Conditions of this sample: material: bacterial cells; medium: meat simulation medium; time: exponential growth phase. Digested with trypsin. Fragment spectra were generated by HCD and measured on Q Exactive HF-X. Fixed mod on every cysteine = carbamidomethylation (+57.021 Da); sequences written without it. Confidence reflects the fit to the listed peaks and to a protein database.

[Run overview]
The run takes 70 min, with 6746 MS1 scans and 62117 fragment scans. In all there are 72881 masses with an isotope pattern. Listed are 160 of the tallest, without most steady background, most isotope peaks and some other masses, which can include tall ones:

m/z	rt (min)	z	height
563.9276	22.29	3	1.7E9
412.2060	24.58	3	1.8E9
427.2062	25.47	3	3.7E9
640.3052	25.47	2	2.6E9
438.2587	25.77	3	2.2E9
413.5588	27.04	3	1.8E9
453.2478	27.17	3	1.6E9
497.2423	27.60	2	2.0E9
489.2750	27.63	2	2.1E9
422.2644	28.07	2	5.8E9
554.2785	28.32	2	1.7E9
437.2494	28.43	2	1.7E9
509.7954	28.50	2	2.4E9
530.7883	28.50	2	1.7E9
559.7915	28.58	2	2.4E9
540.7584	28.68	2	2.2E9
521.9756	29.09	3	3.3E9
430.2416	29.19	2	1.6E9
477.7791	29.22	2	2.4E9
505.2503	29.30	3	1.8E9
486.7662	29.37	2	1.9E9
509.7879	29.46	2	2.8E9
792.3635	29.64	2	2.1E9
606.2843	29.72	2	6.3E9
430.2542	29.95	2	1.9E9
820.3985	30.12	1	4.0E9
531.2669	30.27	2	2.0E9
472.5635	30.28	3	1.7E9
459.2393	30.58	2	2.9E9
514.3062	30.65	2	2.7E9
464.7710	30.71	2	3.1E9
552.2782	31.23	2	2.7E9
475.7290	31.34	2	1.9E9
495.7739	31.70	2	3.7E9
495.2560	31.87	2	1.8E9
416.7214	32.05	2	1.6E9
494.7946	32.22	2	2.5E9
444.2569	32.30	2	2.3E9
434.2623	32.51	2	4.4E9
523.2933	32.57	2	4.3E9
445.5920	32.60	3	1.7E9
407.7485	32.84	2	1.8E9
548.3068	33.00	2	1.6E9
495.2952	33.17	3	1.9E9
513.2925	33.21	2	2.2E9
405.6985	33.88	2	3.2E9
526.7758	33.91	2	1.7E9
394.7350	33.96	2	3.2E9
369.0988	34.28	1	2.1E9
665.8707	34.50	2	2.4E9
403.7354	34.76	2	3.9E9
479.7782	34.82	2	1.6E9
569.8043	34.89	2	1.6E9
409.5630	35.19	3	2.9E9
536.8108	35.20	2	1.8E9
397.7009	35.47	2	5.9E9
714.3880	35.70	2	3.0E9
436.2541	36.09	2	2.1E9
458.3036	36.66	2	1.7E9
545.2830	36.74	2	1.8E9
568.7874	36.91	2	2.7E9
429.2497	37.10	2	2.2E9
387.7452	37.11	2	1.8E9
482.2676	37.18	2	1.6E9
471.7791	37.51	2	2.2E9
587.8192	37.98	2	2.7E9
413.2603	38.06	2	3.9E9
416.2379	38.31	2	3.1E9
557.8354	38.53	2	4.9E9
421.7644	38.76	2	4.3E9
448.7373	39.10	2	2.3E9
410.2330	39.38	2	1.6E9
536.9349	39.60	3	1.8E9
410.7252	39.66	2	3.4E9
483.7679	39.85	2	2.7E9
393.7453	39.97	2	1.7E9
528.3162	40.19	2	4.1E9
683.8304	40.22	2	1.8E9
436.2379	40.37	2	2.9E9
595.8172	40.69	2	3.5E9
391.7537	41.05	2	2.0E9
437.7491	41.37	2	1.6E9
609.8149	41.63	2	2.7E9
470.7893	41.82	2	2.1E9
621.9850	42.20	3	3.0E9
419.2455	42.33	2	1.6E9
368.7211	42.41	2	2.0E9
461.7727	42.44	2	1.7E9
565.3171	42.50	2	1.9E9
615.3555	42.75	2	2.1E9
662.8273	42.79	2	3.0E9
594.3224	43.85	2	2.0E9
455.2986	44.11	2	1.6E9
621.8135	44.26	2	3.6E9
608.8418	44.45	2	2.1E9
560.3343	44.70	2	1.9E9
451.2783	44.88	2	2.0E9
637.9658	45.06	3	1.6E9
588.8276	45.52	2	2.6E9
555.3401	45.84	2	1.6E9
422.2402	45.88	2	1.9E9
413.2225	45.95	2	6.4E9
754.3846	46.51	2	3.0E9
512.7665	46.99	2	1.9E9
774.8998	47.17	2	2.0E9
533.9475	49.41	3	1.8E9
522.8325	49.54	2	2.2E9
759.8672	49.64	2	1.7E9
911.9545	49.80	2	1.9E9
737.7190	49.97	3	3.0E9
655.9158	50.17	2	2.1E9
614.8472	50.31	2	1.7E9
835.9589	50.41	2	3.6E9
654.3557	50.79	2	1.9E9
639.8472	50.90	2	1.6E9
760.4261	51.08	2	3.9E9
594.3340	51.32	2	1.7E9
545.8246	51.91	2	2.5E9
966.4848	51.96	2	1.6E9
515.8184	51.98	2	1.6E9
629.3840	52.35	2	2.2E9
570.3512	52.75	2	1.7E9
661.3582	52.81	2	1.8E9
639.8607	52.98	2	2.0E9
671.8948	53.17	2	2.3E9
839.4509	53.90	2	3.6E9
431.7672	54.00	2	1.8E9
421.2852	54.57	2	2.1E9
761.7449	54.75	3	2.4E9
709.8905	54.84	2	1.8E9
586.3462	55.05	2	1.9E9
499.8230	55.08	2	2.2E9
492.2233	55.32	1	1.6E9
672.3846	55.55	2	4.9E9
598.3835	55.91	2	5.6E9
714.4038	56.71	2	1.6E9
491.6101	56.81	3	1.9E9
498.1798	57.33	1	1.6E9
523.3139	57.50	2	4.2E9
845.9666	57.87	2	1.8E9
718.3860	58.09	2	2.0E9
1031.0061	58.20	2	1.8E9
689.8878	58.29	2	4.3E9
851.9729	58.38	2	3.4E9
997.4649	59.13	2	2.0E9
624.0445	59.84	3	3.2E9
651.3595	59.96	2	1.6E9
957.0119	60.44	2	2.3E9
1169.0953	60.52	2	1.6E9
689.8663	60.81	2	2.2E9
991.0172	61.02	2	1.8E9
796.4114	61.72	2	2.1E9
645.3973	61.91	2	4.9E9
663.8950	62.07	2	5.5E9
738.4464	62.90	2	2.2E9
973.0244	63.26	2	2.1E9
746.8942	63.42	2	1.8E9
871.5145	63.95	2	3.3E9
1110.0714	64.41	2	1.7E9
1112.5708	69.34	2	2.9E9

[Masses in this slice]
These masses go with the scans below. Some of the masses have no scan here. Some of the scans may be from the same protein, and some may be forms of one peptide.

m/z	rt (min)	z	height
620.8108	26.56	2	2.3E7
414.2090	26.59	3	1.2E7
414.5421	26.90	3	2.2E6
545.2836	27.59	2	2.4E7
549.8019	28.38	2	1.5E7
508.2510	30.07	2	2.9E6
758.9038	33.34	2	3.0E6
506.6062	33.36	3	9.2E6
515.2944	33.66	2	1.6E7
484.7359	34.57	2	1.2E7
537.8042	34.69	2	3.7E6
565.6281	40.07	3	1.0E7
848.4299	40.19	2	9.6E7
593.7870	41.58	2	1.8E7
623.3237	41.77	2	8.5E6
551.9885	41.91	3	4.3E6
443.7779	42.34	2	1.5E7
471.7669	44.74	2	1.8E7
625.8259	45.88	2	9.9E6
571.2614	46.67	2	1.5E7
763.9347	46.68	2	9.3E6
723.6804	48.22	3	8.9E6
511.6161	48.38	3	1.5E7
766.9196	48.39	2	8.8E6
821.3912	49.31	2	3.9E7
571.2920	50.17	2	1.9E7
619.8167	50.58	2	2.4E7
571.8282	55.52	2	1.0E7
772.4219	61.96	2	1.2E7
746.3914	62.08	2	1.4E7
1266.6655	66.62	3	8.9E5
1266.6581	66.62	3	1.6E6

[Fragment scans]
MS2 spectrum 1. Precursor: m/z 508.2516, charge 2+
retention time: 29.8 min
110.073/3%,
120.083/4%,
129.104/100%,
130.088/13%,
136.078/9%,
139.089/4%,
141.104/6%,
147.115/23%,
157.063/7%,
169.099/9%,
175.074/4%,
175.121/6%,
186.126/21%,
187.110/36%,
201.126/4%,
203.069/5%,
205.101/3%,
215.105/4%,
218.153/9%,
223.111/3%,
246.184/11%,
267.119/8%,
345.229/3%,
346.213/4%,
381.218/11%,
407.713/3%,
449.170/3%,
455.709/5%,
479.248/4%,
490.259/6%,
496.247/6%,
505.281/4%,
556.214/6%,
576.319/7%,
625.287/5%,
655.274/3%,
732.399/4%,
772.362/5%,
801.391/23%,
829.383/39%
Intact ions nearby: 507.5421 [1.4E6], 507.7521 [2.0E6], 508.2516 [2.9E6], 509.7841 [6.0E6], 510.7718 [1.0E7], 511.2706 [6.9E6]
Ions assigned: y1 +K = 147.115, y2 +A = 218.153, y3 +Y = 381.218, y4 +D = 496.247, y5 +E = 625.287, y6 +F = 772.362, y7 +G = 829.383, y8^2+ +K = 479.248, b2 +GK = 186.126, y1-18 = 129.104, y1-17 = 130.088, y2-17 = 201.126, b2-17 = 169.099, internal-GFED = 449.170, imm. F = 120.083, imm. Y = 136.078
Possible identities:
- GKGFEDYAK as its M+1 isotope - 90%
Source protein: D-ribose ABC transporter substrate-binding protein (MX635_05405, A0AAW8RDV5)

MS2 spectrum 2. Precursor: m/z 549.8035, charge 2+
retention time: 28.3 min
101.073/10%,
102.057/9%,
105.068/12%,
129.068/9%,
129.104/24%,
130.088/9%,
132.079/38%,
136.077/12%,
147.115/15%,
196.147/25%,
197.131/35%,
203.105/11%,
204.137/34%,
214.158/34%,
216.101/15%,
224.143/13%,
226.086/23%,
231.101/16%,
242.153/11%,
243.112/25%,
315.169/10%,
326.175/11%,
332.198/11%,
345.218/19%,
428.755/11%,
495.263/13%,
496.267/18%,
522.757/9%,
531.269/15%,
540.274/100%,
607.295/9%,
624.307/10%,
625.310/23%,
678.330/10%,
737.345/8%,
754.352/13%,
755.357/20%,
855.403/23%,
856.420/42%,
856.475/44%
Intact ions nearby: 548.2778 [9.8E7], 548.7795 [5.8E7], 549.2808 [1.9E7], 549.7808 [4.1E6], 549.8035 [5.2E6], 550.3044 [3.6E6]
Ions assigned: y1 +K = 147.115, y3 +PT = 345.218, y8 = 856.475, b2 +NQ = 243.112, y1-17 = 130.088, b2-17 = 226.086, b7-17 = 737.345
Possible identities:
- NQPTAIEPTK - 90%
Source protein: Metalloregulator ArsR/SmtB family transcription factor (MX635_00145, A0AAW8R4X1)

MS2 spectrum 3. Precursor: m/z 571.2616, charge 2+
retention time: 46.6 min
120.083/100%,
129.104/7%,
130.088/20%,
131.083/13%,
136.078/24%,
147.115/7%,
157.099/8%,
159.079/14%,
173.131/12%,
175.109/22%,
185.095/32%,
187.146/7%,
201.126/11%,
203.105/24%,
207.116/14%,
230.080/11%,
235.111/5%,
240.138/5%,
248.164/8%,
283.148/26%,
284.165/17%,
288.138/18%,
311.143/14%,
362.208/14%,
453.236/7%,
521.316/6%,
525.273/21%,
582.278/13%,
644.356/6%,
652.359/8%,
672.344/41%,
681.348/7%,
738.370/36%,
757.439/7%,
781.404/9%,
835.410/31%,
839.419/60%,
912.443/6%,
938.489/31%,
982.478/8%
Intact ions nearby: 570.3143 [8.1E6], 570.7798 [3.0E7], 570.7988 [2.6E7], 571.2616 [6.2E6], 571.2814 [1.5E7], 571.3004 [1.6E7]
Ions assigned: y1 +K = 147.115, y5 = 521.316, y6 +M = 652.359, y7 +E = 781.404, y8 +M = 912.443, b2 +ND = 230.080, y1-18 = 129.104, y1-17 = 130.088, imm. F = 120.083
Possible identities:
- NDMEMFGAVK - 99%
Source protein: Haloacid dehalogenase (CKN69_00775, A0A7Z8D198)
Probably mixed in: ASFYFYNTK (2+, m/z 570.78): b2 = 159.079, y2 = 248.164, y3 = 362.208, y4 = 525.273, y5 = 672.344, y6 = 835.410, y7 = 982.478

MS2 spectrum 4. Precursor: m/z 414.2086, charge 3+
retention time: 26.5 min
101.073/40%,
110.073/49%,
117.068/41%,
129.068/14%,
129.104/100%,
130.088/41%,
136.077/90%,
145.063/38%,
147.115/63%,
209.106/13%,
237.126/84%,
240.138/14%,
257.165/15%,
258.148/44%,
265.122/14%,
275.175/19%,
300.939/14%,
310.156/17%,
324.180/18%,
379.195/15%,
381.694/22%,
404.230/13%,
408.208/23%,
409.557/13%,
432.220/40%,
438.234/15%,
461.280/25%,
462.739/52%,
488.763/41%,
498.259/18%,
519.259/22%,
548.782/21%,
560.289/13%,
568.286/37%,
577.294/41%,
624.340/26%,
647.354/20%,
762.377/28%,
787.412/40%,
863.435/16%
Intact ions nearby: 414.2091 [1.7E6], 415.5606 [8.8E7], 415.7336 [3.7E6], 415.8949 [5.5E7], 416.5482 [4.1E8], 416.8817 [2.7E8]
Ions assigned: y1 +K = 147.115, y2 +Q = 275.175, y4 +SV = 461.280, y5 +Y = 624.340, y6 +Y = 787.412, y7^2+ +H = 462.739, y8^2+ +A = 498.259, y9^2+ +T = 548.782, y10^2+ +G = 577.294, b2 +SG = 145.063, y1-18 = 129.104, y1-17 = 130.088, y2-18 = 257.165, y2-17 = 258.148, y10-18^2+ = 568.286, a2 = 117.068, prec-18^3+ = 408.208, internal-AH = 209.106, internal-TAH = 310.156, imm. Q = 101.073, imm. H = 110.073, imm. Y = 136.077
Possible identities:
- SGTAHYYSVQK - 99%
Source protein: Metalloregulator ArsR/SmtB family transcription factor (MX635_00145, A0AAW8R4X1)

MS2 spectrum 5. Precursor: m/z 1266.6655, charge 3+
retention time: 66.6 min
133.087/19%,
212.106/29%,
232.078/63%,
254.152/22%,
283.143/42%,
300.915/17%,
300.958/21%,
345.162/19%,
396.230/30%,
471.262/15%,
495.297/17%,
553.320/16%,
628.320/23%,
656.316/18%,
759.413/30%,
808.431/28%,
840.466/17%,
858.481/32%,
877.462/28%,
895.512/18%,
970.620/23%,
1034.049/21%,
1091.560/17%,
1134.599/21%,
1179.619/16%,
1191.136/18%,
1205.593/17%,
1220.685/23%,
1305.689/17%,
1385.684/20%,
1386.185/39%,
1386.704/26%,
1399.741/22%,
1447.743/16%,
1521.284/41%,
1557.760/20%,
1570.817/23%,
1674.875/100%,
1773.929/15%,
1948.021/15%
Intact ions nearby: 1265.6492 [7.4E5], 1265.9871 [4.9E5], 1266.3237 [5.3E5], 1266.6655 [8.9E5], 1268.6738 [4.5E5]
Ions assigned: y4 = 553.320, y8 = 895.512, y11 +PEV = 1220.685, y26^2+ = 1447.743, y27^2+ +F = 1521.284, y28^2+ +V = 1570.817, b6 = 656.316, a6 = 628.320
Possible identities:
- MEPNALVFFDLDGTLLN(deam)QQSQVNPEVASAIHQLR as its M+2 isotope - 25%
- MEPNALVFFDLDGTLLNQQSQVN(deam)PEVASAIHQLR as its M+2 isotope - 15%
- MEPNALVFFDLDGTLLNQQSQ(deam)VNPEVASAIHQLR as its M+2 isotope - 5%
- MEPNALVFFDLDGTLLNQ(deam)QSQVNPEVASAIHQLR as its M+2 isotope - 5%
- anything else - 50%
Source protein: Haloacid dehalogenase (CKN69_00775, A0A7Z8D198), if the peptide is right

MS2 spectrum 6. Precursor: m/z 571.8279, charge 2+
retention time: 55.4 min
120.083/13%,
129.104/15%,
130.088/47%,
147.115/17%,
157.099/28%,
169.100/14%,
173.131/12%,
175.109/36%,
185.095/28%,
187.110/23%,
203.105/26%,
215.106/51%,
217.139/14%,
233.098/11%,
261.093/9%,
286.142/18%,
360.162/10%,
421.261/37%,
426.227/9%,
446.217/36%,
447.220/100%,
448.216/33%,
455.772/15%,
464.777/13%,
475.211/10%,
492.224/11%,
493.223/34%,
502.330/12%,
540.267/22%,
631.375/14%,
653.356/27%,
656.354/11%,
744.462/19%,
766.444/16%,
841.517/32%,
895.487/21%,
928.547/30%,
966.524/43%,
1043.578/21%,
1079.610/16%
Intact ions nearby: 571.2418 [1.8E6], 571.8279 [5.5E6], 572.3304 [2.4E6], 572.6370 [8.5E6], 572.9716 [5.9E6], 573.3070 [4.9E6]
Ions assigned: y1 +K = 147.115, y4 +LIE = 502.330, y5 +E = 631.375, y6 +L = 744.462, y7 +P = 841.517, y7^2+ = 421.261, y8 +S = 928.547, y8^2+ = 464.777, y9 +D = 1043.578, b2 +VD = 215.106, y1-18 = 129.104, y1-17 = 130.088, y8-18^2+ = 455.772, a2 = 187.110
Possible identities:
- VDSPLELIEK - 99%
Source protein: D-ribose ABC transporter substrate-binding protein (MX635_05405, A0AAW8RDV5)
Probably mixed in: TTTTTMIAEILNHNR (3+, m/z 572.64): b2 = 203.105, y3 = 426.227, y4 = 540.267, y5 = 653.356, y6 = 766.444, y7 = 895.487, y8 = 966.524, y9 = 1079.610

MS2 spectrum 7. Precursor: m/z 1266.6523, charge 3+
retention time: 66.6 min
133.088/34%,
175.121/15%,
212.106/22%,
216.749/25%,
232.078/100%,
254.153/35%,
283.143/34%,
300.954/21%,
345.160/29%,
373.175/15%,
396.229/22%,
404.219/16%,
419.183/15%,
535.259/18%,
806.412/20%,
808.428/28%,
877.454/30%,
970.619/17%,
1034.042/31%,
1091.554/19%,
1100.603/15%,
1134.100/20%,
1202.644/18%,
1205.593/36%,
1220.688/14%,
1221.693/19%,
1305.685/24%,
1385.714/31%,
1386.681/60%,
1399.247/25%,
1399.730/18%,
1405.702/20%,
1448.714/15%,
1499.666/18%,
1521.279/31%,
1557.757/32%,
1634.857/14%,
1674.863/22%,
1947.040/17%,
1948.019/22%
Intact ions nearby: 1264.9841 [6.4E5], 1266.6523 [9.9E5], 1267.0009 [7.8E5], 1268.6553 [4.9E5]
Ions assigned: y1 +R = 175.121, y11 = 1220.688, y22^2+ = 1202.644, y27^2+ = 1521.279, y11 iso1 = 1221.693
Possible identities:
- MEPNALVFFDLDGTLLN(deam)QQSQVNPEVASAIHQLR as its M+2 isotope - 20%
- MEPNALVFFDLDGTLLNQQSQVN(deam)PEVASAIHQLR as its M+2 isotope - 10%
- anything else - 70%
Source protein: Haloacid dehalogenase (CKN69_00775, A0A7Z8D198), if the peptide is right

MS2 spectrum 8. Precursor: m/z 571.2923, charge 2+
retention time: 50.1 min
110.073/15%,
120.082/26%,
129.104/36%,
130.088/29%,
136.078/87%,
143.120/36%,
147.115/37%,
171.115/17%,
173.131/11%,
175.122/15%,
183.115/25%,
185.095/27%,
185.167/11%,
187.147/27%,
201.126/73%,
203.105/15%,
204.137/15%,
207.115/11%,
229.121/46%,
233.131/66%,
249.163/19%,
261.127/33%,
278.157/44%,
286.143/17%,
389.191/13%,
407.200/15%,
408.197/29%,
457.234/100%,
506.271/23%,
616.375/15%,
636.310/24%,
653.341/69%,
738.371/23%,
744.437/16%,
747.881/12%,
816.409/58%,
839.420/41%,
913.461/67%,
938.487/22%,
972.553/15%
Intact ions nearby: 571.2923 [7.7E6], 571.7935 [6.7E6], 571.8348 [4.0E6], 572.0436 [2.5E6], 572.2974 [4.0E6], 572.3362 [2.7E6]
Ions assigned: y1 +K = 147.115, y2 +M = 278.157, y3 +E = 407.200, y4 +V = 506.271, y5 +F = 653.341, y6 +Y = 816.409, y7 +P = 913.461, y7^2+ = 457.234, b2 +ID = 229.121, b5 +PYF = 636.310, y1-18 = 129.104, y1-17 = 130.088, y2-17 = 261.127, y3-18 = 389.191, a2 = 201.126, internal-PYF = 408.197, imm. F = 120.082, imm. Y = 136.078
Possible identities:
- IDPYFVEMK - 99%
Source protein: Uncharacterized protein (CKN69_04615, A0A2R8A3L2)

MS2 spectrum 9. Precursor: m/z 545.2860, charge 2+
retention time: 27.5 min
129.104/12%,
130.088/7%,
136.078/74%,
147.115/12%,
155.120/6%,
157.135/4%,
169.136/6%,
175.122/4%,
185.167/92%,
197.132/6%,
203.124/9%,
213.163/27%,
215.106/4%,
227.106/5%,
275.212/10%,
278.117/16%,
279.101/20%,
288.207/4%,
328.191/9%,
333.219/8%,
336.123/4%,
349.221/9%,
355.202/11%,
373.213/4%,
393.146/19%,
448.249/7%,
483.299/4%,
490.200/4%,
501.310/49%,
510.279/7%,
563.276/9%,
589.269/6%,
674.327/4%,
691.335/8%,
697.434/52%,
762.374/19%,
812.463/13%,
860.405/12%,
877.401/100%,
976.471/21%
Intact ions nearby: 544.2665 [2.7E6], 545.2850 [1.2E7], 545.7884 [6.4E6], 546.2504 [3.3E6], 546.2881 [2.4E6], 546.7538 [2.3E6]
Ions assigned: y1 +K = 147.115, y3 +SV = 333.219, y4 +D = 448.249, y5 +D = 563.276, y6 +Q = 691.335, y7 +A = 762.374, y8 +D = 877.401, y9 +V = 976.471, b2 +IV = 213.163, b3 +D = 328.191, y1-18 = 129.104, y1-17 = 130.088, a2 = 185.167, internal-VD = 215.106
Possible identities:
- IVDAQDDSVK - 99%
Source protein: D-ribose ABC transporter substrate-binding protein (MX635_05405, A0AAW8RDV5)

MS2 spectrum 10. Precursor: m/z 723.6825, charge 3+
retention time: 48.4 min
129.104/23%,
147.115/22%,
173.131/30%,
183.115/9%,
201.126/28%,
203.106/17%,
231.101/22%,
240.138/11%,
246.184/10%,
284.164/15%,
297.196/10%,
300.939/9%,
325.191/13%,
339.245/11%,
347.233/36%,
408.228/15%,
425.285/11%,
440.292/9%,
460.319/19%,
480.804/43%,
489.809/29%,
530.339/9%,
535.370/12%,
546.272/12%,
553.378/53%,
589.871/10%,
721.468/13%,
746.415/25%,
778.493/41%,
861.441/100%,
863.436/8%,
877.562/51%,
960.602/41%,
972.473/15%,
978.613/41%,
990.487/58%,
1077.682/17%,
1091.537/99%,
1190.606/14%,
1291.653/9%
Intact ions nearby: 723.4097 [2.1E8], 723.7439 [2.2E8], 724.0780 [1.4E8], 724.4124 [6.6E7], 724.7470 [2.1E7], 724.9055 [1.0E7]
Ions assigned: nothing assigned
Possible identities: not identified

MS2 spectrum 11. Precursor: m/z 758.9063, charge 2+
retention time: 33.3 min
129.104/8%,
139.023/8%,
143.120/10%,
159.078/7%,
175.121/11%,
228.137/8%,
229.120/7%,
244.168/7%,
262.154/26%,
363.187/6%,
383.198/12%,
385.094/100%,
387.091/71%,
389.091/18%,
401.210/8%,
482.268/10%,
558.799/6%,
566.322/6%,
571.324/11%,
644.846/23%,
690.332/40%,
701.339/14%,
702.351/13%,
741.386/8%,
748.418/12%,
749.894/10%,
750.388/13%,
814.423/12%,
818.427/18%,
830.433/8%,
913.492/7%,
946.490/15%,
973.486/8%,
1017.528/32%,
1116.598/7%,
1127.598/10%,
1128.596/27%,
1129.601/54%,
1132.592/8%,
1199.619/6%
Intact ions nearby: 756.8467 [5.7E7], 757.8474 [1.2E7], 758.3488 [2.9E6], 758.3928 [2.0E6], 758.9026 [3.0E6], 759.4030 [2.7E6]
Ions assigned: y1 +R = 175.121, y3 +MG = 363.187, y6 +PTE = 690.332, y7 +K = 818.427, y8 +Q = 946.490, y9 +A = 1017.528, y10 +V = 1116.598, y10^2+ = 558.799, y12^2+ +AT = 644.846, y13^2+ +D = 702.351, b2 +LD = 229.120, b4 +AT = 401.210, b6 +VA = 571.324, b4-18 = 383.198, b5-18 = 482.268, prec-18^2+ = 749.894, prec-17^2+ = 750.388
Possible identities:
- LDATVAQKPTEMGR - 99%
Source protein: D-ribose ABC transporter substrate-binding protein (MX635_05405, A0AAW8RDV5)

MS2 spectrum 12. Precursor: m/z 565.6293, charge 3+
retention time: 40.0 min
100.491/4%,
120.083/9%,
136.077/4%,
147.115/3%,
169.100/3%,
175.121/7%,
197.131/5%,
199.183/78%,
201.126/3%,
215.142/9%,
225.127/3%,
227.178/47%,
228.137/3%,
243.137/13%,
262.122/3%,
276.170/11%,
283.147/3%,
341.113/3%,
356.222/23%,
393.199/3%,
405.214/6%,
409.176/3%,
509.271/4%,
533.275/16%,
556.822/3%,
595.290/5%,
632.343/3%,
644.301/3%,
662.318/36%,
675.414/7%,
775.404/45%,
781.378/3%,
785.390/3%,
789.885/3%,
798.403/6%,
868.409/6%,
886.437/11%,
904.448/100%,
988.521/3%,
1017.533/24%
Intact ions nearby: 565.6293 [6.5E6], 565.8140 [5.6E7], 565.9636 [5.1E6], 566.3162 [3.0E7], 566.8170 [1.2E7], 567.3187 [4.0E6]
Ions assigned: y1 +R = 175.121, y5 = 632.343, y8 +QEV = 988.521, y13^2+ = 798.403, y13-17^2+ = 789.885
Possible identities:
- VNENLHQEVQELSR - 65%
- anything else - 35%
Source protein: Cell division protein FtsL (ftsL, A0AAW8R8R6), if the peptide is right

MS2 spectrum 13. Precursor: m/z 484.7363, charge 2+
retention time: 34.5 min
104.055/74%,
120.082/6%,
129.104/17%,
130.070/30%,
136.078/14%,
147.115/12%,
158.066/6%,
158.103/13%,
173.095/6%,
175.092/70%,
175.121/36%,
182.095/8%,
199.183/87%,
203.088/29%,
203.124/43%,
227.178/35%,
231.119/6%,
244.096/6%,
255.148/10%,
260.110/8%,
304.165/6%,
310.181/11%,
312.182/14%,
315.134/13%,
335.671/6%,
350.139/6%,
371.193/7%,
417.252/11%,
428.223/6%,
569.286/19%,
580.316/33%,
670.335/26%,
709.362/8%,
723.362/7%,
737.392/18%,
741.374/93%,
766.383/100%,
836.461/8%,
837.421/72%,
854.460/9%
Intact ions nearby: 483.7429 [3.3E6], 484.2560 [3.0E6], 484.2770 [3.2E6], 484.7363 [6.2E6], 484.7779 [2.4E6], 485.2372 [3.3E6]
Ions assigned: y1 +R = 175.121, y2 +E = 304.165, y3 +L = 417.252, y4 +Y = 580.316, y5 +E = 709.362, y6 +G = 766.383, y7 +A = 837.421, b2 +MA = 203.088, b3 +G = 260.110, a2 = 175.092, internal-GEY = 350.139, imm. M = 104.055, imm. Y = 136.078
Possible identities:
- MAGEYLER - 99%
Source protein: D-ribose ABC transporter substrate-binding protein (MX635_05405, A0AAW8RDV5)

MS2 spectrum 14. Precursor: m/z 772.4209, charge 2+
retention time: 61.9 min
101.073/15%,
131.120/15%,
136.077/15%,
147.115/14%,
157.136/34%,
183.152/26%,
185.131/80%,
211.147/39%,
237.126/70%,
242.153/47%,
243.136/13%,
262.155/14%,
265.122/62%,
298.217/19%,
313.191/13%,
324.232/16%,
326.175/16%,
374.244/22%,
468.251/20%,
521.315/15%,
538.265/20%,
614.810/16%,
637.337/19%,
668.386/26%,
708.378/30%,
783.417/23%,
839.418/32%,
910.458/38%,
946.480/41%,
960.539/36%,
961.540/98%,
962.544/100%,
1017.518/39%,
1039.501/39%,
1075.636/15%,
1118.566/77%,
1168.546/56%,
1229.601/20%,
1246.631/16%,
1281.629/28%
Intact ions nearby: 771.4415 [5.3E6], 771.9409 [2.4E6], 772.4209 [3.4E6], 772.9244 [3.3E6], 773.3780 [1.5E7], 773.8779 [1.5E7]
Ions assigned: y1 +K = 147.115, y3 +NL = 374.244, y4 +F = 521.315, y5 +F = 668.386, y6 +D = 783.417, y7 +Y = 946.480, y8 +A = 1017.518, y9 +T = 1118.566, y10 +Q = 1246.631, b2 +LA = 185.131, b3 +L = 298.217, y10-17 = 1229.601, y10-18^2+ = 614.810, a2 = 157.136, internal-ALQ = 313.191, imm. Q = 101.073, imm. Y = 136.077
Possible identities:
- LALQTAYDFFNLK - 99%
Source protein: D-ribose ABC transporter substrate-binding protein (MX635_05405, A0AAW8RDV5)
Probably mixed in: TYIEEAMAVFESR (2+, m/z 773.38): y2 = 262.155, b2 = 265.122, y5 = 637.337, y6 = 708.378, y7 = 839.418, y8 = 910.458, y9 = 1039.501, y10 = 1168.546, y11 = 1281.629

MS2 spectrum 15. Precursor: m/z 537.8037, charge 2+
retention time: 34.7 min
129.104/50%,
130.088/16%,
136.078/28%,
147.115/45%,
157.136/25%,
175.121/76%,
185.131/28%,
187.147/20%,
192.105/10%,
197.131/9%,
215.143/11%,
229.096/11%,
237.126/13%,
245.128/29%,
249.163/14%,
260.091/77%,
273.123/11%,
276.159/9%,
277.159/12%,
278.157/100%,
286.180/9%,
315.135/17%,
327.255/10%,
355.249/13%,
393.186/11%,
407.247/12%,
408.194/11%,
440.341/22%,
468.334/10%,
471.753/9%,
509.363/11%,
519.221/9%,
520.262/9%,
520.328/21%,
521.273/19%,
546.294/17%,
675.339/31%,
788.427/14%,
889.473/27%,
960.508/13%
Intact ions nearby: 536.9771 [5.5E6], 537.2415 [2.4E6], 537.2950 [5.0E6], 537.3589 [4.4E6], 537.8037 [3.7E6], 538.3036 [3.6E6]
Ions assigned: y1 +K = 147.115, y5 = 546.294, y6 +E = 675.339, y7 +L = 788.427, y8 +T = 889.473, y9 +A = 960.508, b2 +IA = 185.131, b3 +T = 286.180, y1-18 = 129.104, y1-17 = 130.088, y9-18^2+ = 471.753, a2 = 157.136
Possible identities:
- IATLEGENVK as its M+1 isotope - 99%
Source protein: D-ribose ABC transporter substrate-binding protein (MX635_05405, A0AAW8RDV5)

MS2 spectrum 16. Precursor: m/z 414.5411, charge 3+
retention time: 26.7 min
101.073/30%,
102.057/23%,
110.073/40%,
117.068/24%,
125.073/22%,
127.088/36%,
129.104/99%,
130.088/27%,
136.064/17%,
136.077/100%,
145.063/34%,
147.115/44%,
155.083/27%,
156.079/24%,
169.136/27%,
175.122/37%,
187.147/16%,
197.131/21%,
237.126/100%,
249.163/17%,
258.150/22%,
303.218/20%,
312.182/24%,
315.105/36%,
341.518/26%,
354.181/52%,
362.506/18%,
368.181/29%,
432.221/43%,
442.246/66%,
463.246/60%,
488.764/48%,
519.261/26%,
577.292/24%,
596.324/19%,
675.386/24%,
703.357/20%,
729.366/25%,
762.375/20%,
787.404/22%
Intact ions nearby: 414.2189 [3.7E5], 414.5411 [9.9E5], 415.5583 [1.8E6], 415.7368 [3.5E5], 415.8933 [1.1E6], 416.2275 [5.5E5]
Ions assigned: y1 +K = 147.115, y6 = 787.404, y10^2+ = 577.292, b2 +SG = 145.063, y1-17 = 130.088, y2-17 = 258.150, a2 = 117.068, imm. H = 110.073, imm. Y = 136.077
Possible identities:
- SGTAHYYSVQK as its M+1 isotope - 45%
- anything else - 55%
Source protein: Metalloregulator ArsR/SmtB family transcription factor (MX635_00145, A0AAW8R4X1), if the peptide is right

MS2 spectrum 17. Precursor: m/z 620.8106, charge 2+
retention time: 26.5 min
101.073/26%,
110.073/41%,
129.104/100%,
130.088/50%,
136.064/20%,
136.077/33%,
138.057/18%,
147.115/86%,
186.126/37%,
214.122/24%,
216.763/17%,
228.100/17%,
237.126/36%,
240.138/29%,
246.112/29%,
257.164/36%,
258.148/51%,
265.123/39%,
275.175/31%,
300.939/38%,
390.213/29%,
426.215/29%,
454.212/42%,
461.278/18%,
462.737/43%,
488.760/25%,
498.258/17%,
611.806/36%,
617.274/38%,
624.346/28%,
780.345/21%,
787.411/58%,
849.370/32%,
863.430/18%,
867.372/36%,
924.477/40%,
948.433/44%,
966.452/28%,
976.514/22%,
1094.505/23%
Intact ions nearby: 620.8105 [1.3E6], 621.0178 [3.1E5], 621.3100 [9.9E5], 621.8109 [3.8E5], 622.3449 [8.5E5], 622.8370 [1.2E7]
The same neutral mass as scan 4, in a different charge state and at about the same time. The peaks in common include scan 4's y1, y2, y4, y5, y6, y7^2+ and y8^2+.
Ions assigned: y1 +K = 147.115, y2 +Q = 275.175, y4 +SV = 461.278, y5 +Y = 624.346, y6 +Y = 787.411, y7 +H = 924.477, y7^2+ = 462.737, y8^2+ +A = 498.258, b3 +SGT = 246.112, b5 +AH = 454.212, b6 +Y = 617.274, b7 +Y = 780.345, b8 +S = 867.372, b9 +V = 966.452, b10 +Q = 1094.505, y1-18 = 129.104, y1-17 = 130.088, y2-18 = 257.164, y2-17 = 258.148, b3-18 = 228.100, b8-18 = 849.370, b9-18 = 948.433, a5 = 426.215, prec-18^2+ = 611.806, imm. Q = 101.073, imm. H = 110.073, imm. Y = 136.077
Possible identities:
- SGTAHYYSVQK - 99%
Source protein: Metalloregulator ArsR/SmtB family transcription factor (MX635_00145, A0AAW8R4X1)

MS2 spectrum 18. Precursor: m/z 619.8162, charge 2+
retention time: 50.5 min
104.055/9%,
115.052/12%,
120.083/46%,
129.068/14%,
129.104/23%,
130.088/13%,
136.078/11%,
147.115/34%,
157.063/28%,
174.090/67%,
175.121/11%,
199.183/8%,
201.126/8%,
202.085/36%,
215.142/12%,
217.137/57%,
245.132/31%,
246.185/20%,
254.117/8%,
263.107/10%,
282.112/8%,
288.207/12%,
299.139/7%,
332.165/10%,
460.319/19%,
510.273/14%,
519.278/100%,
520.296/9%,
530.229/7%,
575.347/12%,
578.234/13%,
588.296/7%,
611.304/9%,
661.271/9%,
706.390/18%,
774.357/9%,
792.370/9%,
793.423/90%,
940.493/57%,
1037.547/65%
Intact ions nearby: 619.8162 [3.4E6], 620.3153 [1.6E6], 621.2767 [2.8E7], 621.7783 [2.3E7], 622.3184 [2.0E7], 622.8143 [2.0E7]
Ions assigned: y1 +K = 147.115, y2 +V = 246.185, y4 +TI = 460.319, y5 +D = 575.347, y6 +M = 706.390, y7 +S = 793.423, y8 +F = 940.493, y9 +P = 1037.547, y9^2+ = 519.278, b2 +NS = 202.085, b3 +P = 299.139, y1-18 = 129.104, y1-17 = 130.088, y9-18^2+ = 510.273, b3-17 = 282.112, a2 = 174.090, prec-17^2+ = 611.304, internal-TI = 215.142, internal-PF-28 = 217.137, internal-PF = 245.132, internal-SPF = 332.165, internal-PFSMD = 578.234, imm. M = 104.055, imm. F = 120.083
Possible identities:
- NSPFSMDTIVK - 99%
Source protein: Haloacid dehalogenase (CKN69_00775, A0A7Z8D198)

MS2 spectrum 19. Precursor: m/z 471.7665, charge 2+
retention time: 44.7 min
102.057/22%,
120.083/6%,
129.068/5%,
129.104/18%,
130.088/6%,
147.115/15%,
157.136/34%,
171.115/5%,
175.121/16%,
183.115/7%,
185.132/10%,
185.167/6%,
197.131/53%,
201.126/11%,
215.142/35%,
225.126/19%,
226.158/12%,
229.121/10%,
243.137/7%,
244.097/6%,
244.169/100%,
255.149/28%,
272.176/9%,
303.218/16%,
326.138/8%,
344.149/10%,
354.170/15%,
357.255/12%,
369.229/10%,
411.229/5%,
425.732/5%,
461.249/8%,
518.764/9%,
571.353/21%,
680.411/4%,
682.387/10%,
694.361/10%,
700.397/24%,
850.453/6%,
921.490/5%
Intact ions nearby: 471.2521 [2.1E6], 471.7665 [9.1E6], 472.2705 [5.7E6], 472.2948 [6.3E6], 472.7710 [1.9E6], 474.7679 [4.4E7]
Ions assigned: y1 +K = 147.115, y2 +P = 244.169, y3 +I = 357.255, y5 +VD = 571.353, y6 +E = 700.397, b2 +EL = 243.137, y1-18 = 129.104, y1-17 = 130.088, y2-18 = 226.158, y6-18 = 682.387, b2-18 = 225.126, b3-18 = 354.170, a1 = 102.057, a2 = 215.142, internal-EV-28 = 201.126, internal-EV = 229.121, internal-EVD-18 = 326.138, internal-EVD = 344.149
Possible identities:
- ELEVDIPK - 99%
Source protein: Cell division protein FtsL (ftsL, A0AAW8R8R6)

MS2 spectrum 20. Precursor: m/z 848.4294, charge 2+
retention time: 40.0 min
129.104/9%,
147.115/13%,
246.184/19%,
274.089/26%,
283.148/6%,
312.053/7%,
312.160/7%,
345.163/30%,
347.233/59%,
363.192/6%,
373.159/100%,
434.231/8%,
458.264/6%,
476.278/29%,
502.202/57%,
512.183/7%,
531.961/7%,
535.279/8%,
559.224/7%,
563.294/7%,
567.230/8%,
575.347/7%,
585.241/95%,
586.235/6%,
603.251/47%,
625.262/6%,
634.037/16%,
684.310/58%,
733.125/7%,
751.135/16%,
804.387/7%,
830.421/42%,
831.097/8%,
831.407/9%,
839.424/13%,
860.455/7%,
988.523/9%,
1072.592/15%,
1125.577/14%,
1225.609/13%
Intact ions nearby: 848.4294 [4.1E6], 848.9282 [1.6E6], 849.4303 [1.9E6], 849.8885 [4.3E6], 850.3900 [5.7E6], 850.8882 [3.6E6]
Ions assigned: y7 = 860.455, y8 +Q = 988.523, y9 +H = 1125.577, y9^2+ = 563.294, prec-18^2+ = 839.424
Possible identities:
- VN(deam)ENLHQEVQELSR - 25%
- VNEN(deam)LHQEVQELSR - 15%
- anything else - 60%
Localization is not certain.
Source protein: Cell division protein FtsL (ftsL, A0AAW8R8R6), if the peptide is right

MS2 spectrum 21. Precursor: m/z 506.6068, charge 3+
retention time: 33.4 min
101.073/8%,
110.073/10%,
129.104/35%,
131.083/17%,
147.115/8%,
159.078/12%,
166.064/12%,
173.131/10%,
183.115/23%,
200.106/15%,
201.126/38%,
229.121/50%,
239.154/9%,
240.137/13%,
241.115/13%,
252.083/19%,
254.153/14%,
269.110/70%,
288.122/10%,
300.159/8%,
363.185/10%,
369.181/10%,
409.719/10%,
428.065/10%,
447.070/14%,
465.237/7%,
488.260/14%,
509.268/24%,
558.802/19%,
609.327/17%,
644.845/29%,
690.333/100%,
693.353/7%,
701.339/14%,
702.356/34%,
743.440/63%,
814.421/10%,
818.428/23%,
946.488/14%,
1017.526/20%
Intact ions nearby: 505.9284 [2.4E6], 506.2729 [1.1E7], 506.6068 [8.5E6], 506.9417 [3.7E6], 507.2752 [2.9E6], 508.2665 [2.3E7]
Ions assigned: y3 +MGR = 363.185, y6 +PTE = 690.333, y7 +K = 818.428, y7^2+ = 409.719, y8 +Q = 946.488, y9 +A = 1017.526, y9^2+ = 509.268, y10^2+ +V = 558.802, y11^2+ +T = 609.327, y12^2+ +A = 644.845, y13^2+ +D = 702.356, b2 +LD = 229.121, b3 +A = 300.159, y8-17^2+ = 465.237, y13-18^2+ = 693.353, a2 = 201.126, internal-AQ = 200.106, internal-DAT = 288.122, imm. Q = 101.073
Possible identities:
- LDATVAQKPTEMGR as its M+1 isotope - 99%
Source protein: D-ribose ABC transporter substrate-binding protein (MX635_05405, A0AAW8RDV5)

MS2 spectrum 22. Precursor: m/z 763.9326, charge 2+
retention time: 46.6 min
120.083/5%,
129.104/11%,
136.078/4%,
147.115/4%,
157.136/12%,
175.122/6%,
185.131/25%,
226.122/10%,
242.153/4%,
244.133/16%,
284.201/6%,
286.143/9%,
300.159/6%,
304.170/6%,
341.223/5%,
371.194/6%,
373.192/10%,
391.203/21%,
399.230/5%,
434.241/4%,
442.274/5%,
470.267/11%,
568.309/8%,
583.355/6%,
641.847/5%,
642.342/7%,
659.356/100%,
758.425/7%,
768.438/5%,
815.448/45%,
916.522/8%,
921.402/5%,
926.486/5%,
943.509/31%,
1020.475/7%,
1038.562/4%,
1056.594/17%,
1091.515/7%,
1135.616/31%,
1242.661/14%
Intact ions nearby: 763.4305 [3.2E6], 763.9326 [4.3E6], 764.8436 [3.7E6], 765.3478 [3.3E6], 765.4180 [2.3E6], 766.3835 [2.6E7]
Ions assigned: y1 +R = 175.122, y4 +SAT = 434.241, y7 +PGA = 659.356, y8 +V = 758.425, y9 +G = 815.448, y10 +Q = 943.509, y11 +L = 1056.594, y13 +GE = 1242.661, b2 +AL = 185.131, b3 +V = 284.201, b4 +G = 341.223, b5 +E = 470.267, b6 +L = 583.355, b8 +QG = 768.438, y10-17 = 926.486, a2 = 157.136, a5 = 442.274, internal-PGA = 226.122, internal-LQ = 242.153, internal-VGE = 286.143, internal-GEL = 300.159, internal-LVGE = 399.230
Possible identities:
- ALVGELQGVPGASATR as its M+1 isotope - 99%
Source protein: D-ribose ABC transporter substrate-binding protein (MX635_05405, A0AAW8RDV5)

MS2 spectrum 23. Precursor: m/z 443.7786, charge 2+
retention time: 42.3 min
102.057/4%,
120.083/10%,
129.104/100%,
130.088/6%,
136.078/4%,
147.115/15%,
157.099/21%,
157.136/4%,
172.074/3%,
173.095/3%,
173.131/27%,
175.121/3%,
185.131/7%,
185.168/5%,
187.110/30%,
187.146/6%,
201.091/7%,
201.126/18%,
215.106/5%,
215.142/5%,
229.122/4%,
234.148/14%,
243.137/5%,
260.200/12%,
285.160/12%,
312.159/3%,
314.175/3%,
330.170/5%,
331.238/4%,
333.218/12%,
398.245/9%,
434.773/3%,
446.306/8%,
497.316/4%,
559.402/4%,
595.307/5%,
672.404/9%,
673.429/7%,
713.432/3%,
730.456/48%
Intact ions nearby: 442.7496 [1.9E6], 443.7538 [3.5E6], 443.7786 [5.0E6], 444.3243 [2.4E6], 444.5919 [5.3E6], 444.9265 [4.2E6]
Ions assigned: y1 +K = 147.115, y2 +S = 234.148, y3 +V = 333.218, y4 +L = 446.306, y6 +NL = 673.429, y7 +G = 730.456, b2 +GV = 157.099, y1-17 = 130.088, y4-17^2+ = 215.142, y7-17 = 713.432, a2 = 129.104, prec-18^2+ = 434.773, internal-GN = 172.074, internal-VS = 187.110, internal-GNL = 285.160, internal-GNLL = 398.245
Possible identities:
- GVGNLLVSK - 99%
Source protein: GNAT family N-acetyltransferase (CKN69_03805, A0A7Z8G504)

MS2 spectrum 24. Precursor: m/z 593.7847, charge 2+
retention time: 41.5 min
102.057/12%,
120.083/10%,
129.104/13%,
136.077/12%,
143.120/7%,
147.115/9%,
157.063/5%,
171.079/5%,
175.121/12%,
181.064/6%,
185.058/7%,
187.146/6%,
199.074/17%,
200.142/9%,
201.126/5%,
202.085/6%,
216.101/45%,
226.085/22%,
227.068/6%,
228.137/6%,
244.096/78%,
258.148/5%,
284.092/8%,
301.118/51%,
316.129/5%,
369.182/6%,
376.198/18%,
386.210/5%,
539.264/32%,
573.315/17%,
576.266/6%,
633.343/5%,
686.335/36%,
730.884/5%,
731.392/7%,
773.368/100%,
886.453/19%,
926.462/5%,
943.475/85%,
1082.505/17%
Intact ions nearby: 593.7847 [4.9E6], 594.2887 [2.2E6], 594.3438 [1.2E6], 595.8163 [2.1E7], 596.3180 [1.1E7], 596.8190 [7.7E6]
Ions assigned: y1 +R = 175.121, y3 +SN = 376.198, y4 +Y = 539.264, y5 +F = 686.335, y6 +S = 773.368, y7 +L = 886.453, y8 +G = 943.475, b2 +NE = 244.096, b3 +G = 301.118, b2-18 = 226.085, b2-17 = 227.068, b3-17 = 284.092, a2 = 216.101, internal-LS = 201.126, internal-SN = 202.085, internal-GLS = 258.148, imm. E = 102.057, imm. F = 120.083, imm. Y = 136.077
Possible identities:
- NEGLSFYSNR - 99%
Source protein: Haloacid dehalogenase (CKN69_00775, A0A7Z8D198)

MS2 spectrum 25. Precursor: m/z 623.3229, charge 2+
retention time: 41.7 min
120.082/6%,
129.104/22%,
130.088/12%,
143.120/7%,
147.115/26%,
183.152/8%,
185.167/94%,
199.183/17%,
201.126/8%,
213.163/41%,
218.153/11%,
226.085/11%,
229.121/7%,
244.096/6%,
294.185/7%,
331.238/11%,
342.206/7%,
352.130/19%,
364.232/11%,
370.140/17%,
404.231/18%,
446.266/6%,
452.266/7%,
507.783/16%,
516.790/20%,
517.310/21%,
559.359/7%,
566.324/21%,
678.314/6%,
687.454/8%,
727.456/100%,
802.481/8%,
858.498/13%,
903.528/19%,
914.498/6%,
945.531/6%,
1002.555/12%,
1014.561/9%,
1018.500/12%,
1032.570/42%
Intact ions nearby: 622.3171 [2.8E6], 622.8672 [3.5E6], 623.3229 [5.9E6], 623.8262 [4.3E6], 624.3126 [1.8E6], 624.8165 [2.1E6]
Ions assigned: y4 = 404.231, y7 +PII = 727.456, y7^2+ = 364.232, y8 +M = 858.498, y9 +S = 945.531, y10 +G = 1002.555, b2 +EN = 244.096, b2-18 = 226.085, b4-18 = 370.140
Possible identities:
- ENGSMPIIATGR - 99%
Source protein: Haloacid dehalogenase (CKN69_00775, A0A7Z8D198)

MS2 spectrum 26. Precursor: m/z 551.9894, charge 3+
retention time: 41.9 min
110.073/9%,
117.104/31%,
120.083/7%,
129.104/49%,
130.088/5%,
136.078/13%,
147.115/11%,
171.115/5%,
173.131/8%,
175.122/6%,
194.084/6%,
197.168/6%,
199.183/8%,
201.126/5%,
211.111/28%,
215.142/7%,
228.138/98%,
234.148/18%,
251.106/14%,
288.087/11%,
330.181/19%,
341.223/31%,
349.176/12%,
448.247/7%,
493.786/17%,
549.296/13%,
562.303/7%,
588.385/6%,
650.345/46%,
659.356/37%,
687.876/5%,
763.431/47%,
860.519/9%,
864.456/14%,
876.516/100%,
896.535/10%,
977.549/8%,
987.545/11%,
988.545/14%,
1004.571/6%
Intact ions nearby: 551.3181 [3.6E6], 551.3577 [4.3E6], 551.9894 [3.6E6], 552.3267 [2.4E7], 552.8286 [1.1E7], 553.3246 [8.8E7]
Ions assigned: y1 +R = 175.122, y6 = 562.303, y7 +P = 659.356, y7^2+ = 330.181, y16^2+ = 763.431, b9 = 896.535
Possible identities:
- KALVGELQGVPGASATR - 90%
Source protein: D-ribose ABC transporter substrate-binding protein (MX635_05405, A0AAW8RDV5)
Probably mixed in: VQLITTVDSK (2+, m/z 552.33): y1 = 147.115, b2 = 228.138, y2 = 234.148, b3 = 341.223, y3 = 349.176, y4 = 448.247, y5 = 549.296, y6 = 650.345, y8 = 876.516, y9 = 1004.571

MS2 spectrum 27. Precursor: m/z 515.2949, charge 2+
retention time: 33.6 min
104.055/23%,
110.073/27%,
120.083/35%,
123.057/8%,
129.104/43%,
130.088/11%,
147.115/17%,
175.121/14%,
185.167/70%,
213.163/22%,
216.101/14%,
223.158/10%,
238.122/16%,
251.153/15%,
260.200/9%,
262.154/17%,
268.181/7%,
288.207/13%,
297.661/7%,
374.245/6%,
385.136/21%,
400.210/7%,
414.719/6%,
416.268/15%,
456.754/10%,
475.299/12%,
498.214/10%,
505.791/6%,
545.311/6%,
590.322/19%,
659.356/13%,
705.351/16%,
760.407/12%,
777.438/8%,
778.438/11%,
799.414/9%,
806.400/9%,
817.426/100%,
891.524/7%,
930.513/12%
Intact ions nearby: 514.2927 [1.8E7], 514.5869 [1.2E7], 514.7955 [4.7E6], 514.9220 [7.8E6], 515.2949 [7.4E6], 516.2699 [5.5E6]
Ions assigned: y1 +R = 175.121, y2 +I = 288.207, y4 +GA = 416.268, y5 +E = 545.311, y6 +N = 659.356, y7 +T = 760.407, y8 +G = 817.426, y9 +L = 930.513, b2 +VL = 213.163, y8-18 = 799.414, y8-18^2+ = 400.210, y9-18^2+ = 456.754, a2 = 185.167, internal-TN = 216.101
Possible identities:
- VLGTNEGAIR - 99%
Source protein: GNAT family N-acetyltransferase (CKN69_03805, A0A7Z8G504)

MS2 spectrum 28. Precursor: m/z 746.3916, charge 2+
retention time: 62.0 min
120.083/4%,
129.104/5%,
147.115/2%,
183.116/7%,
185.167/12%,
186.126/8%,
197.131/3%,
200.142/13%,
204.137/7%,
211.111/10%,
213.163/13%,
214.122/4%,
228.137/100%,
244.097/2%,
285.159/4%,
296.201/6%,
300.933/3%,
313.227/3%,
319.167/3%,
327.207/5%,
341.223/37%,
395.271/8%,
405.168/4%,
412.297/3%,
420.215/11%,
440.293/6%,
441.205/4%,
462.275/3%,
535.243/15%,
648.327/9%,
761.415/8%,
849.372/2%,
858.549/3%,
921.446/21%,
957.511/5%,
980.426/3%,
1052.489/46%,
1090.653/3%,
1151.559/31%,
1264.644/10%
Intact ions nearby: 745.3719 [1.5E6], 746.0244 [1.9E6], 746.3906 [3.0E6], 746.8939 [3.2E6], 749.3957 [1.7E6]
Ions assigned: y1 +K = 147.115, y2 +G = 204.137, y3 +D = 319.167, y4 +T = 420.215, y5 +D = 535.243, y6 +L = 648.327, y7 +L = 761.415, y8 +C = 921.446, y9 +M = 1052.489, y10 +V = 1151.559, y11 +I = 1264.644, b2 +LN = 228.137, b3 +I = 341.223, b4 +V = 440.293, y1-18 = 129.104, y2-18 = 186.126, b2-17 = 211.111, a2 = 200.142, a3 = 313.227, a4 = 412.297, internal-IV-28 = 185.167, internal-IV = 213.163, internal-NIV = 327.207, internal-MCL = 405.168
Possible identities:
- LNIVMCLLDTDGK - 99%
Source protein: Metalloregulator ArsR/SmtB family transcription factor (MX635_00145, A0AAW8R4X1)

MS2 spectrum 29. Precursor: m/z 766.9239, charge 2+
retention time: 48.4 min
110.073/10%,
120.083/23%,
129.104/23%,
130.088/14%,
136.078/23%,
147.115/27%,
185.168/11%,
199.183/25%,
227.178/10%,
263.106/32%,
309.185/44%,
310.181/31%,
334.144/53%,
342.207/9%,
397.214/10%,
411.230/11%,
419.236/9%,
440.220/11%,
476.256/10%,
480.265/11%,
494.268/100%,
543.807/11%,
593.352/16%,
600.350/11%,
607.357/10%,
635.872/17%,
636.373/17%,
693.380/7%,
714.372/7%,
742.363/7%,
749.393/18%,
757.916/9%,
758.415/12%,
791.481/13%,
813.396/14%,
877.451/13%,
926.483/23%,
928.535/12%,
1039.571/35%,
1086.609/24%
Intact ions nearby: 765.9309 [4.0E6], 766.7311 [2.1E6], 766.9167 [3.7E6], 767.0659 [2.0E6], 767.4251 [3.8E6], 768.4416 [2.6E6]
Ions assigned: y1 +K = 147.115, y2 +Y = 310.181, y3 +S = 397.214, y4 +P = 494.268, y5 +I = 607.357, y7 +AL = 791.481, y8 +H = 928.535, y10 +GT = 1086.609, y10^2+ = 543.807, y11^2+ +I = 600.350, y12^2+ +A = 635.872, y13^2+ +D = 693.380, b2 +FD = 263.106, b3 +A = 334.144, b7 = 742.363, b8 +A = 813.396, b9 +L = 926.483, b10 +I = 1039.571, y1-18 = 129.104, y1-17 = 130.088, y4-18 = 476.256, prec-18^2+ = 757.916, prec-17^2+ = 758.415, internal-LI-28 = 199.183, internal-LI = 227.178, imm. H = 110.073, imm. F = 120.083, imm. Y = 136.078, y12^2+ iso1 = 636.373
Possible identities:
- FDAIGTHALIPSYK - 90%
Source protein: Uncharacterized protein (CKN69_04615, A0A2R8A3L2)

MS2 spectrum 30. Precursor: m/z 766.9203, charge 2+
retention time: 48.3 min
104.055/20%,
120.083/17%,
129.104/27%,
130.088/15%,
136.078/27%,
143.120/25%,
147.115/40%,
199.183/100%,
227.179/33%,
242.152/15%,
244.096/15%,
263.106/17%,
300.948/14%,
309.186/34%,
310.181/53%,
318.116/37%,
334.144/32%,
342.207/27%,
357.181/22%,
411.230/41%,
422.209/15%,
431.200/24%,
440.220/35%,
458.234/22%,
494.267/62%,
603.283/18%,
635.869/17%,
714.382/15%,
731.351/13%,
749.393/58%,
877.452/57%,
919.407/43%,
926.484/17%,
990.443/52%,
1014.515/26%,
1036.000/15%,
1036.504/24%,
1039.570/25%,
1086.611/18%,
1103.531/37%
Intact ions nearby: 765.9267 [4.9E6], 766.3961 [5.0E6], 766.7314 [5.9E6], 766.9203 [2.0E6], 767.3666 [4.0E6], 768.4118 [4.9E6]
The same precursor as scan 29 and at about the same time. The peaks in common include that scan's b3, b9, b10, y1, y2, y4, y10 and y12^2+.
Ions assigned: y1 +K = 147.115, y2 +Y = 310.181, y4 +PS = 494.267, y10 = 1086.611, y12^2+ +AI = 635.869, b2 +FD = 263.106, b3 +A = 334.144, b9 = 926.484, b10 +I = 1039.570, y1-18 = 129.104, y1-17 = 130.088, internal-AIG = 242.152, internal-DAIG = 357.181, imm. F = 120.083, imm. Y = 136.078
Possible identities:
- FDAIGTHALIPSYK - 99%
Source protein: Uncharacterized protein (CKN69_04615, A0A2R8A3L2)
Probably mixed in: ADMIIAGMNPTDER (2+, m/z 767.37): b3 = 318.116, b4 = 431.200, y8 = 919.407, y9 = 990.443, y10 = 1103.531

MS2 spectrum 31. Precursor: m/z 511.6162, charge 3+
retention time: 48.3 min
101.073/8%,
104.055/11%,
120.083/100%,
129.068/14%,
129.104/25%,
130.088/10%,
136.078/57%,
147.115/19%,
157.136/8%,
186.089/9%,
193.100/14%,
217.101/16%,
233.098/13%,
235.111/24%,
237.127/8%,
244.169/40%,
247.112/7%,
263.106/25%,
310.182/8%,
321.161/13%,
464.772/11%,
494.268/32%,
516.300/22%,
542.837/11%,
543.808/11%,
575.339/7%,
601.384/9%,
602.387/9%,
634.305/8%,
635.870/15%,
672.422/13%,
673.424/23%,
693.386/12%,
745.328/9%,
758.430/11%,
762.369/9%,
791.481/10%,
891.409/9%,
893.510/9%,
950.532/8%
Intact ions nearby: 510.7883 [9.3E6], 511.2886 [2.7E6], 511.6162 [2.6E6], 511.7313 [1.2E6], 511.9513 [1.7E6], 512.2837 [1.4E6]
The same neutral mass as scan 30, at another charge and at about the same time. Recurring here: scan 30's b2, y1, y2, y4 and y12^2+.
Ions assigned: y1 +K = 147.115, y2 +Y = 310.182, y4 +PS = 494.268, y7 +ALI = 791.481, y8^2+ +H = 464.772, y10^2+ +GT = 543.808, y12^2+ +AI = 635.870, y13^2+ +D = 693.386, b2 +FD = 263.106, y1-18 = 129.104, y1-17 = 130.088, a2 = 235.111, imm. F = 120.083, imm. Y = 136.078
Possible identities:
- FDAIGTHALIPSYK - 99%
Source protein: Uncharacterized protein (CKN69_04615, A0A2R8A3L2)

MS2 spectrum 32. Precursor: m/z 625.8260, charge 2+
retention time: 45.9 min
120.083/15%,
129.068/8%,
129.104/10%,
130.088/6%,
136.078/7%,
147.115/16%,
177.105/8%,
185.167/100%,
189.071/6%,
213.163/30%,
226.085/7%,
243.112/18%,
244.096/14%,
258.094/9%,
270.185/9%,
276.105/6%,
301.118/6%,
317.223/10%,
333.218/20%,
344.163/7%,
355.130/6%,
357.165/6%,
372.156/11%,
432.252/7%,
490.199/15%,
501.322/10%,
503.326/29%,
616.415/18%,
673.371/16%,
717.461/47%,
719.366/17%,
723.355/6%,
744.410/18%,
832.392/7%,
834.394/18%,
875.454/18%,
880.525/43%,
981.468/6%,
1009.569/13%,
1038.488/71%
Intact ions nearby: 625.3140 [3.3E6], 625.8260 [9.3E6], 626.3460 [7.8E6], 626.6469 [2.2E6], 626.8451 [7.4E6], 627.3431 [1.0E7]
Ions assigned: y1 +K = 147.115, y3 +GL = 317.223, y4 +D = 432.252, y7 +GTE = 719.366, y8 +D = 834.394, y9 +F = 981.468, y10 +G = 1038.488, b2 +VI = 213.163, b3 +G = 270.185, y1-18 = 129.104, y1-17 = 130.088, a2 = 185.167, imm. F = 120.083
Possible identities:
- VIGFDGTEDGLK - 99%
Source protein: D-ribose ABC transporter substrate-binding protein (MX635_05405, A0AAW8RDV5)

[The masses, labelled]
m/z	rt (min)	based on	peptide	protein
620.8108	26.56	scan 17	SGTAHYYSVQK	Metalloregulator ArsR/SmtB family transcription factor (A0AAW8R4X1)
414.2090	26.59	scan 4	SGTAHYYSVQK	Metalloregulator ArsR/SmtB family transcription factor (A0AAW8R4X1)
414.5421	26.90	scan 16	SGTAHYYSVQK as its M+1 isotope (only a guess)	Metalloregulator ArsR/SmtB family transcription factor (A0AAW8R4X1), if the peptide is right
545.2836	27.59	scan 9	IVDAQDDSVK	D-ribose ABC transporter substrate-binding protein (A0AAW8RDV5)
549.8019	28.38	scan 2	NQPTAIEPTK	Metalloregulator ArsR/SmtB family transcription factor (A0AAW8R4X1)
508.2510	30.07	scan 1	GKGFEDYAK as its M+1 isotope	D-ribose ABC transporter substrate-binding protein (A0AAW8RDV5)
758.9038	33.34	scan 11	LDATVAQKPTEMGR	D-ribose ABC transporter substrate-binding protein (A0AAW8RDV5)
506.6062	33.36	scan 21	LDATVAQKPTEMGR as its M+1 isotope	D-ribose ABC transporter substrate-binding protein (A0AAW8RDV5)
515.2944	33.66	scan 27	VLGTNEGAIR	GNAT family N-acetyltransferase (A0A7Z8G504)
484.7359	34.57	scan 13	MAGEYLER	D-ribose ABC transporter substrate-binding protein (A0AAW8RDV5)
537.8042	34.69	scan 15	IATLEGENVK as its M+1 isotope	D-ribose ABC transporter substrate-binding protein (A0AAW8RDV5)
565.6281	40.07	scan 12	VNENLHQEVQELSR (uncertain)	ftsL, if the peptide is right
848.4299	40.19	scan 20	VN(deam)ENLHQEVQELSR (only a guess)	ftsL, if the peptide is right
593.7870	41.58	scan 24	NEGLSFYSNR	Haloacid dehalogenase (A0A7Z8D198)
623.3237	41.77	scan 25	ENGSMPIIATGR	Haloacid dehalogenase (A0A7Z8D198)
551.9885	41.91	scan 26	KALVGELQGVPGASATR	D-ribose ABC transporter substrate-binding protein (A0AAW8RDV5)
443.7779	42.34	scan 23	GVGNLLVSK	GNAT family N-acetyltransferase (A0A7Z8G504)
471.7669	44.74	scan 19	ELEVDIPK	ftsL
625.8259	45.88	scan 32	VIGFDGTEDGLK	D-ribose ABC transporter substrate-binding protein (A0AAW8RDV5)
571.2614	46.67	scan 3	NDMEMFGAVK	Haloacid dehalogenase (A0A7Z8D198)
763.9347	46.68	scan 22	ALVGELQGVPGASATR as its M+1 isotope	D-ribose ABC transporter substrate-binding protein (A0AAW8RDV5)
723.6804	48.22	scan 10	no label	-
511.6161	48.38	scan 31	FDAIGTHALIPSYK	Uncharacterized protein (A0A2R8A3L2)
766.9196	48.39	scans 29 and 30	FDAIGTHALIPSYK	Uncharacterized protein (A0A2R8A3L2)
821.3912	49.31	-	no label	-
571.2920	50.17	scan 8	IDPYFVEMK	Uncharacterized protein (A0A2R8A3L2)
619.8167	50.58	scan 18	NSPFSMDTIVK	Haloacid dehalogenase (A0A7Z8D198)
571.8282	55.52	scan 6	VDSPLELIEK	D-ribose ABC transporter substrate-binding protein (A0AAW8RDV5)
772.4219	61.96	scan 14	LALQTAYDFFNLK	D-ribose ABC transporter substrate-binding protein (A0AAW8RDV5)
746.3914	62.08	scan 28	LNIVMCLLDTDGK	Metalloregulator ArsR/SmtB family transcription factor (A0AAW8R4X1)
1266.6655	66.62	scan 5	MEPNALVFFDLDGTLLN(deam)QQSQVNPEVASAIHQLR as its M+2 isotope (only a guess)	Haloacid dehalogenase (A0A7Z8D198), if the peptide is right
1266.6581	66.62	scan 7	MEPNALVFFDLDGTLLN(deam)QQSQVNPEVASAIHQLR as its M+2 isotope (only a guess)	Haloacid dehalogenase (A0A7Z8D198), if the peptide is right

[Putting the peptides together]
- Scans 1, 6, 9, 11, 13, 14, 15, 21, 22, 26 and 32: 10 peptides of D-ribose ABC transporter substrate-binding protein (MX635_05405, A0AAW8RDV5). These scans cover residues 20-29, 75-84, 150-157, 162-178, 181-189, 249-260, 267-293 and 299-308 of its 310 residues.
- Scans 2, 4, 17 and 28: 3 peptides of Metalloregulator ArsR/SmtB family transcription factor (MX635_00145, A0AAW8R4X1). These scans cover residues 3-12, 29-41 and 73-83 of its 105 residues. Scan 16 may belong here too.
- Scans 3, 18, 24 and 25: 4 peptides of Haloacid dehalogenase (CKN69_00775, A0A7Z8D198). These scans cover residues 35-46, 99-108, 169-179 and 209-218 of its 256 residues. Scans 5 and 7 may belong here too.
- Scans 8, 29, 30 and 31: 2 peptides of Uncharacterized protein (CKN69_04615, A0A2R8A3L2). These scans cover residues 183-196 and 262-270 of its 278 residues.
- Scans 23 and 27: 2 peptides of GNAT family N-acetyltransferase (CKN69_03805, A0A7Z8G504). These scans cover residues 92-100 and 117-126 of its 161 residues.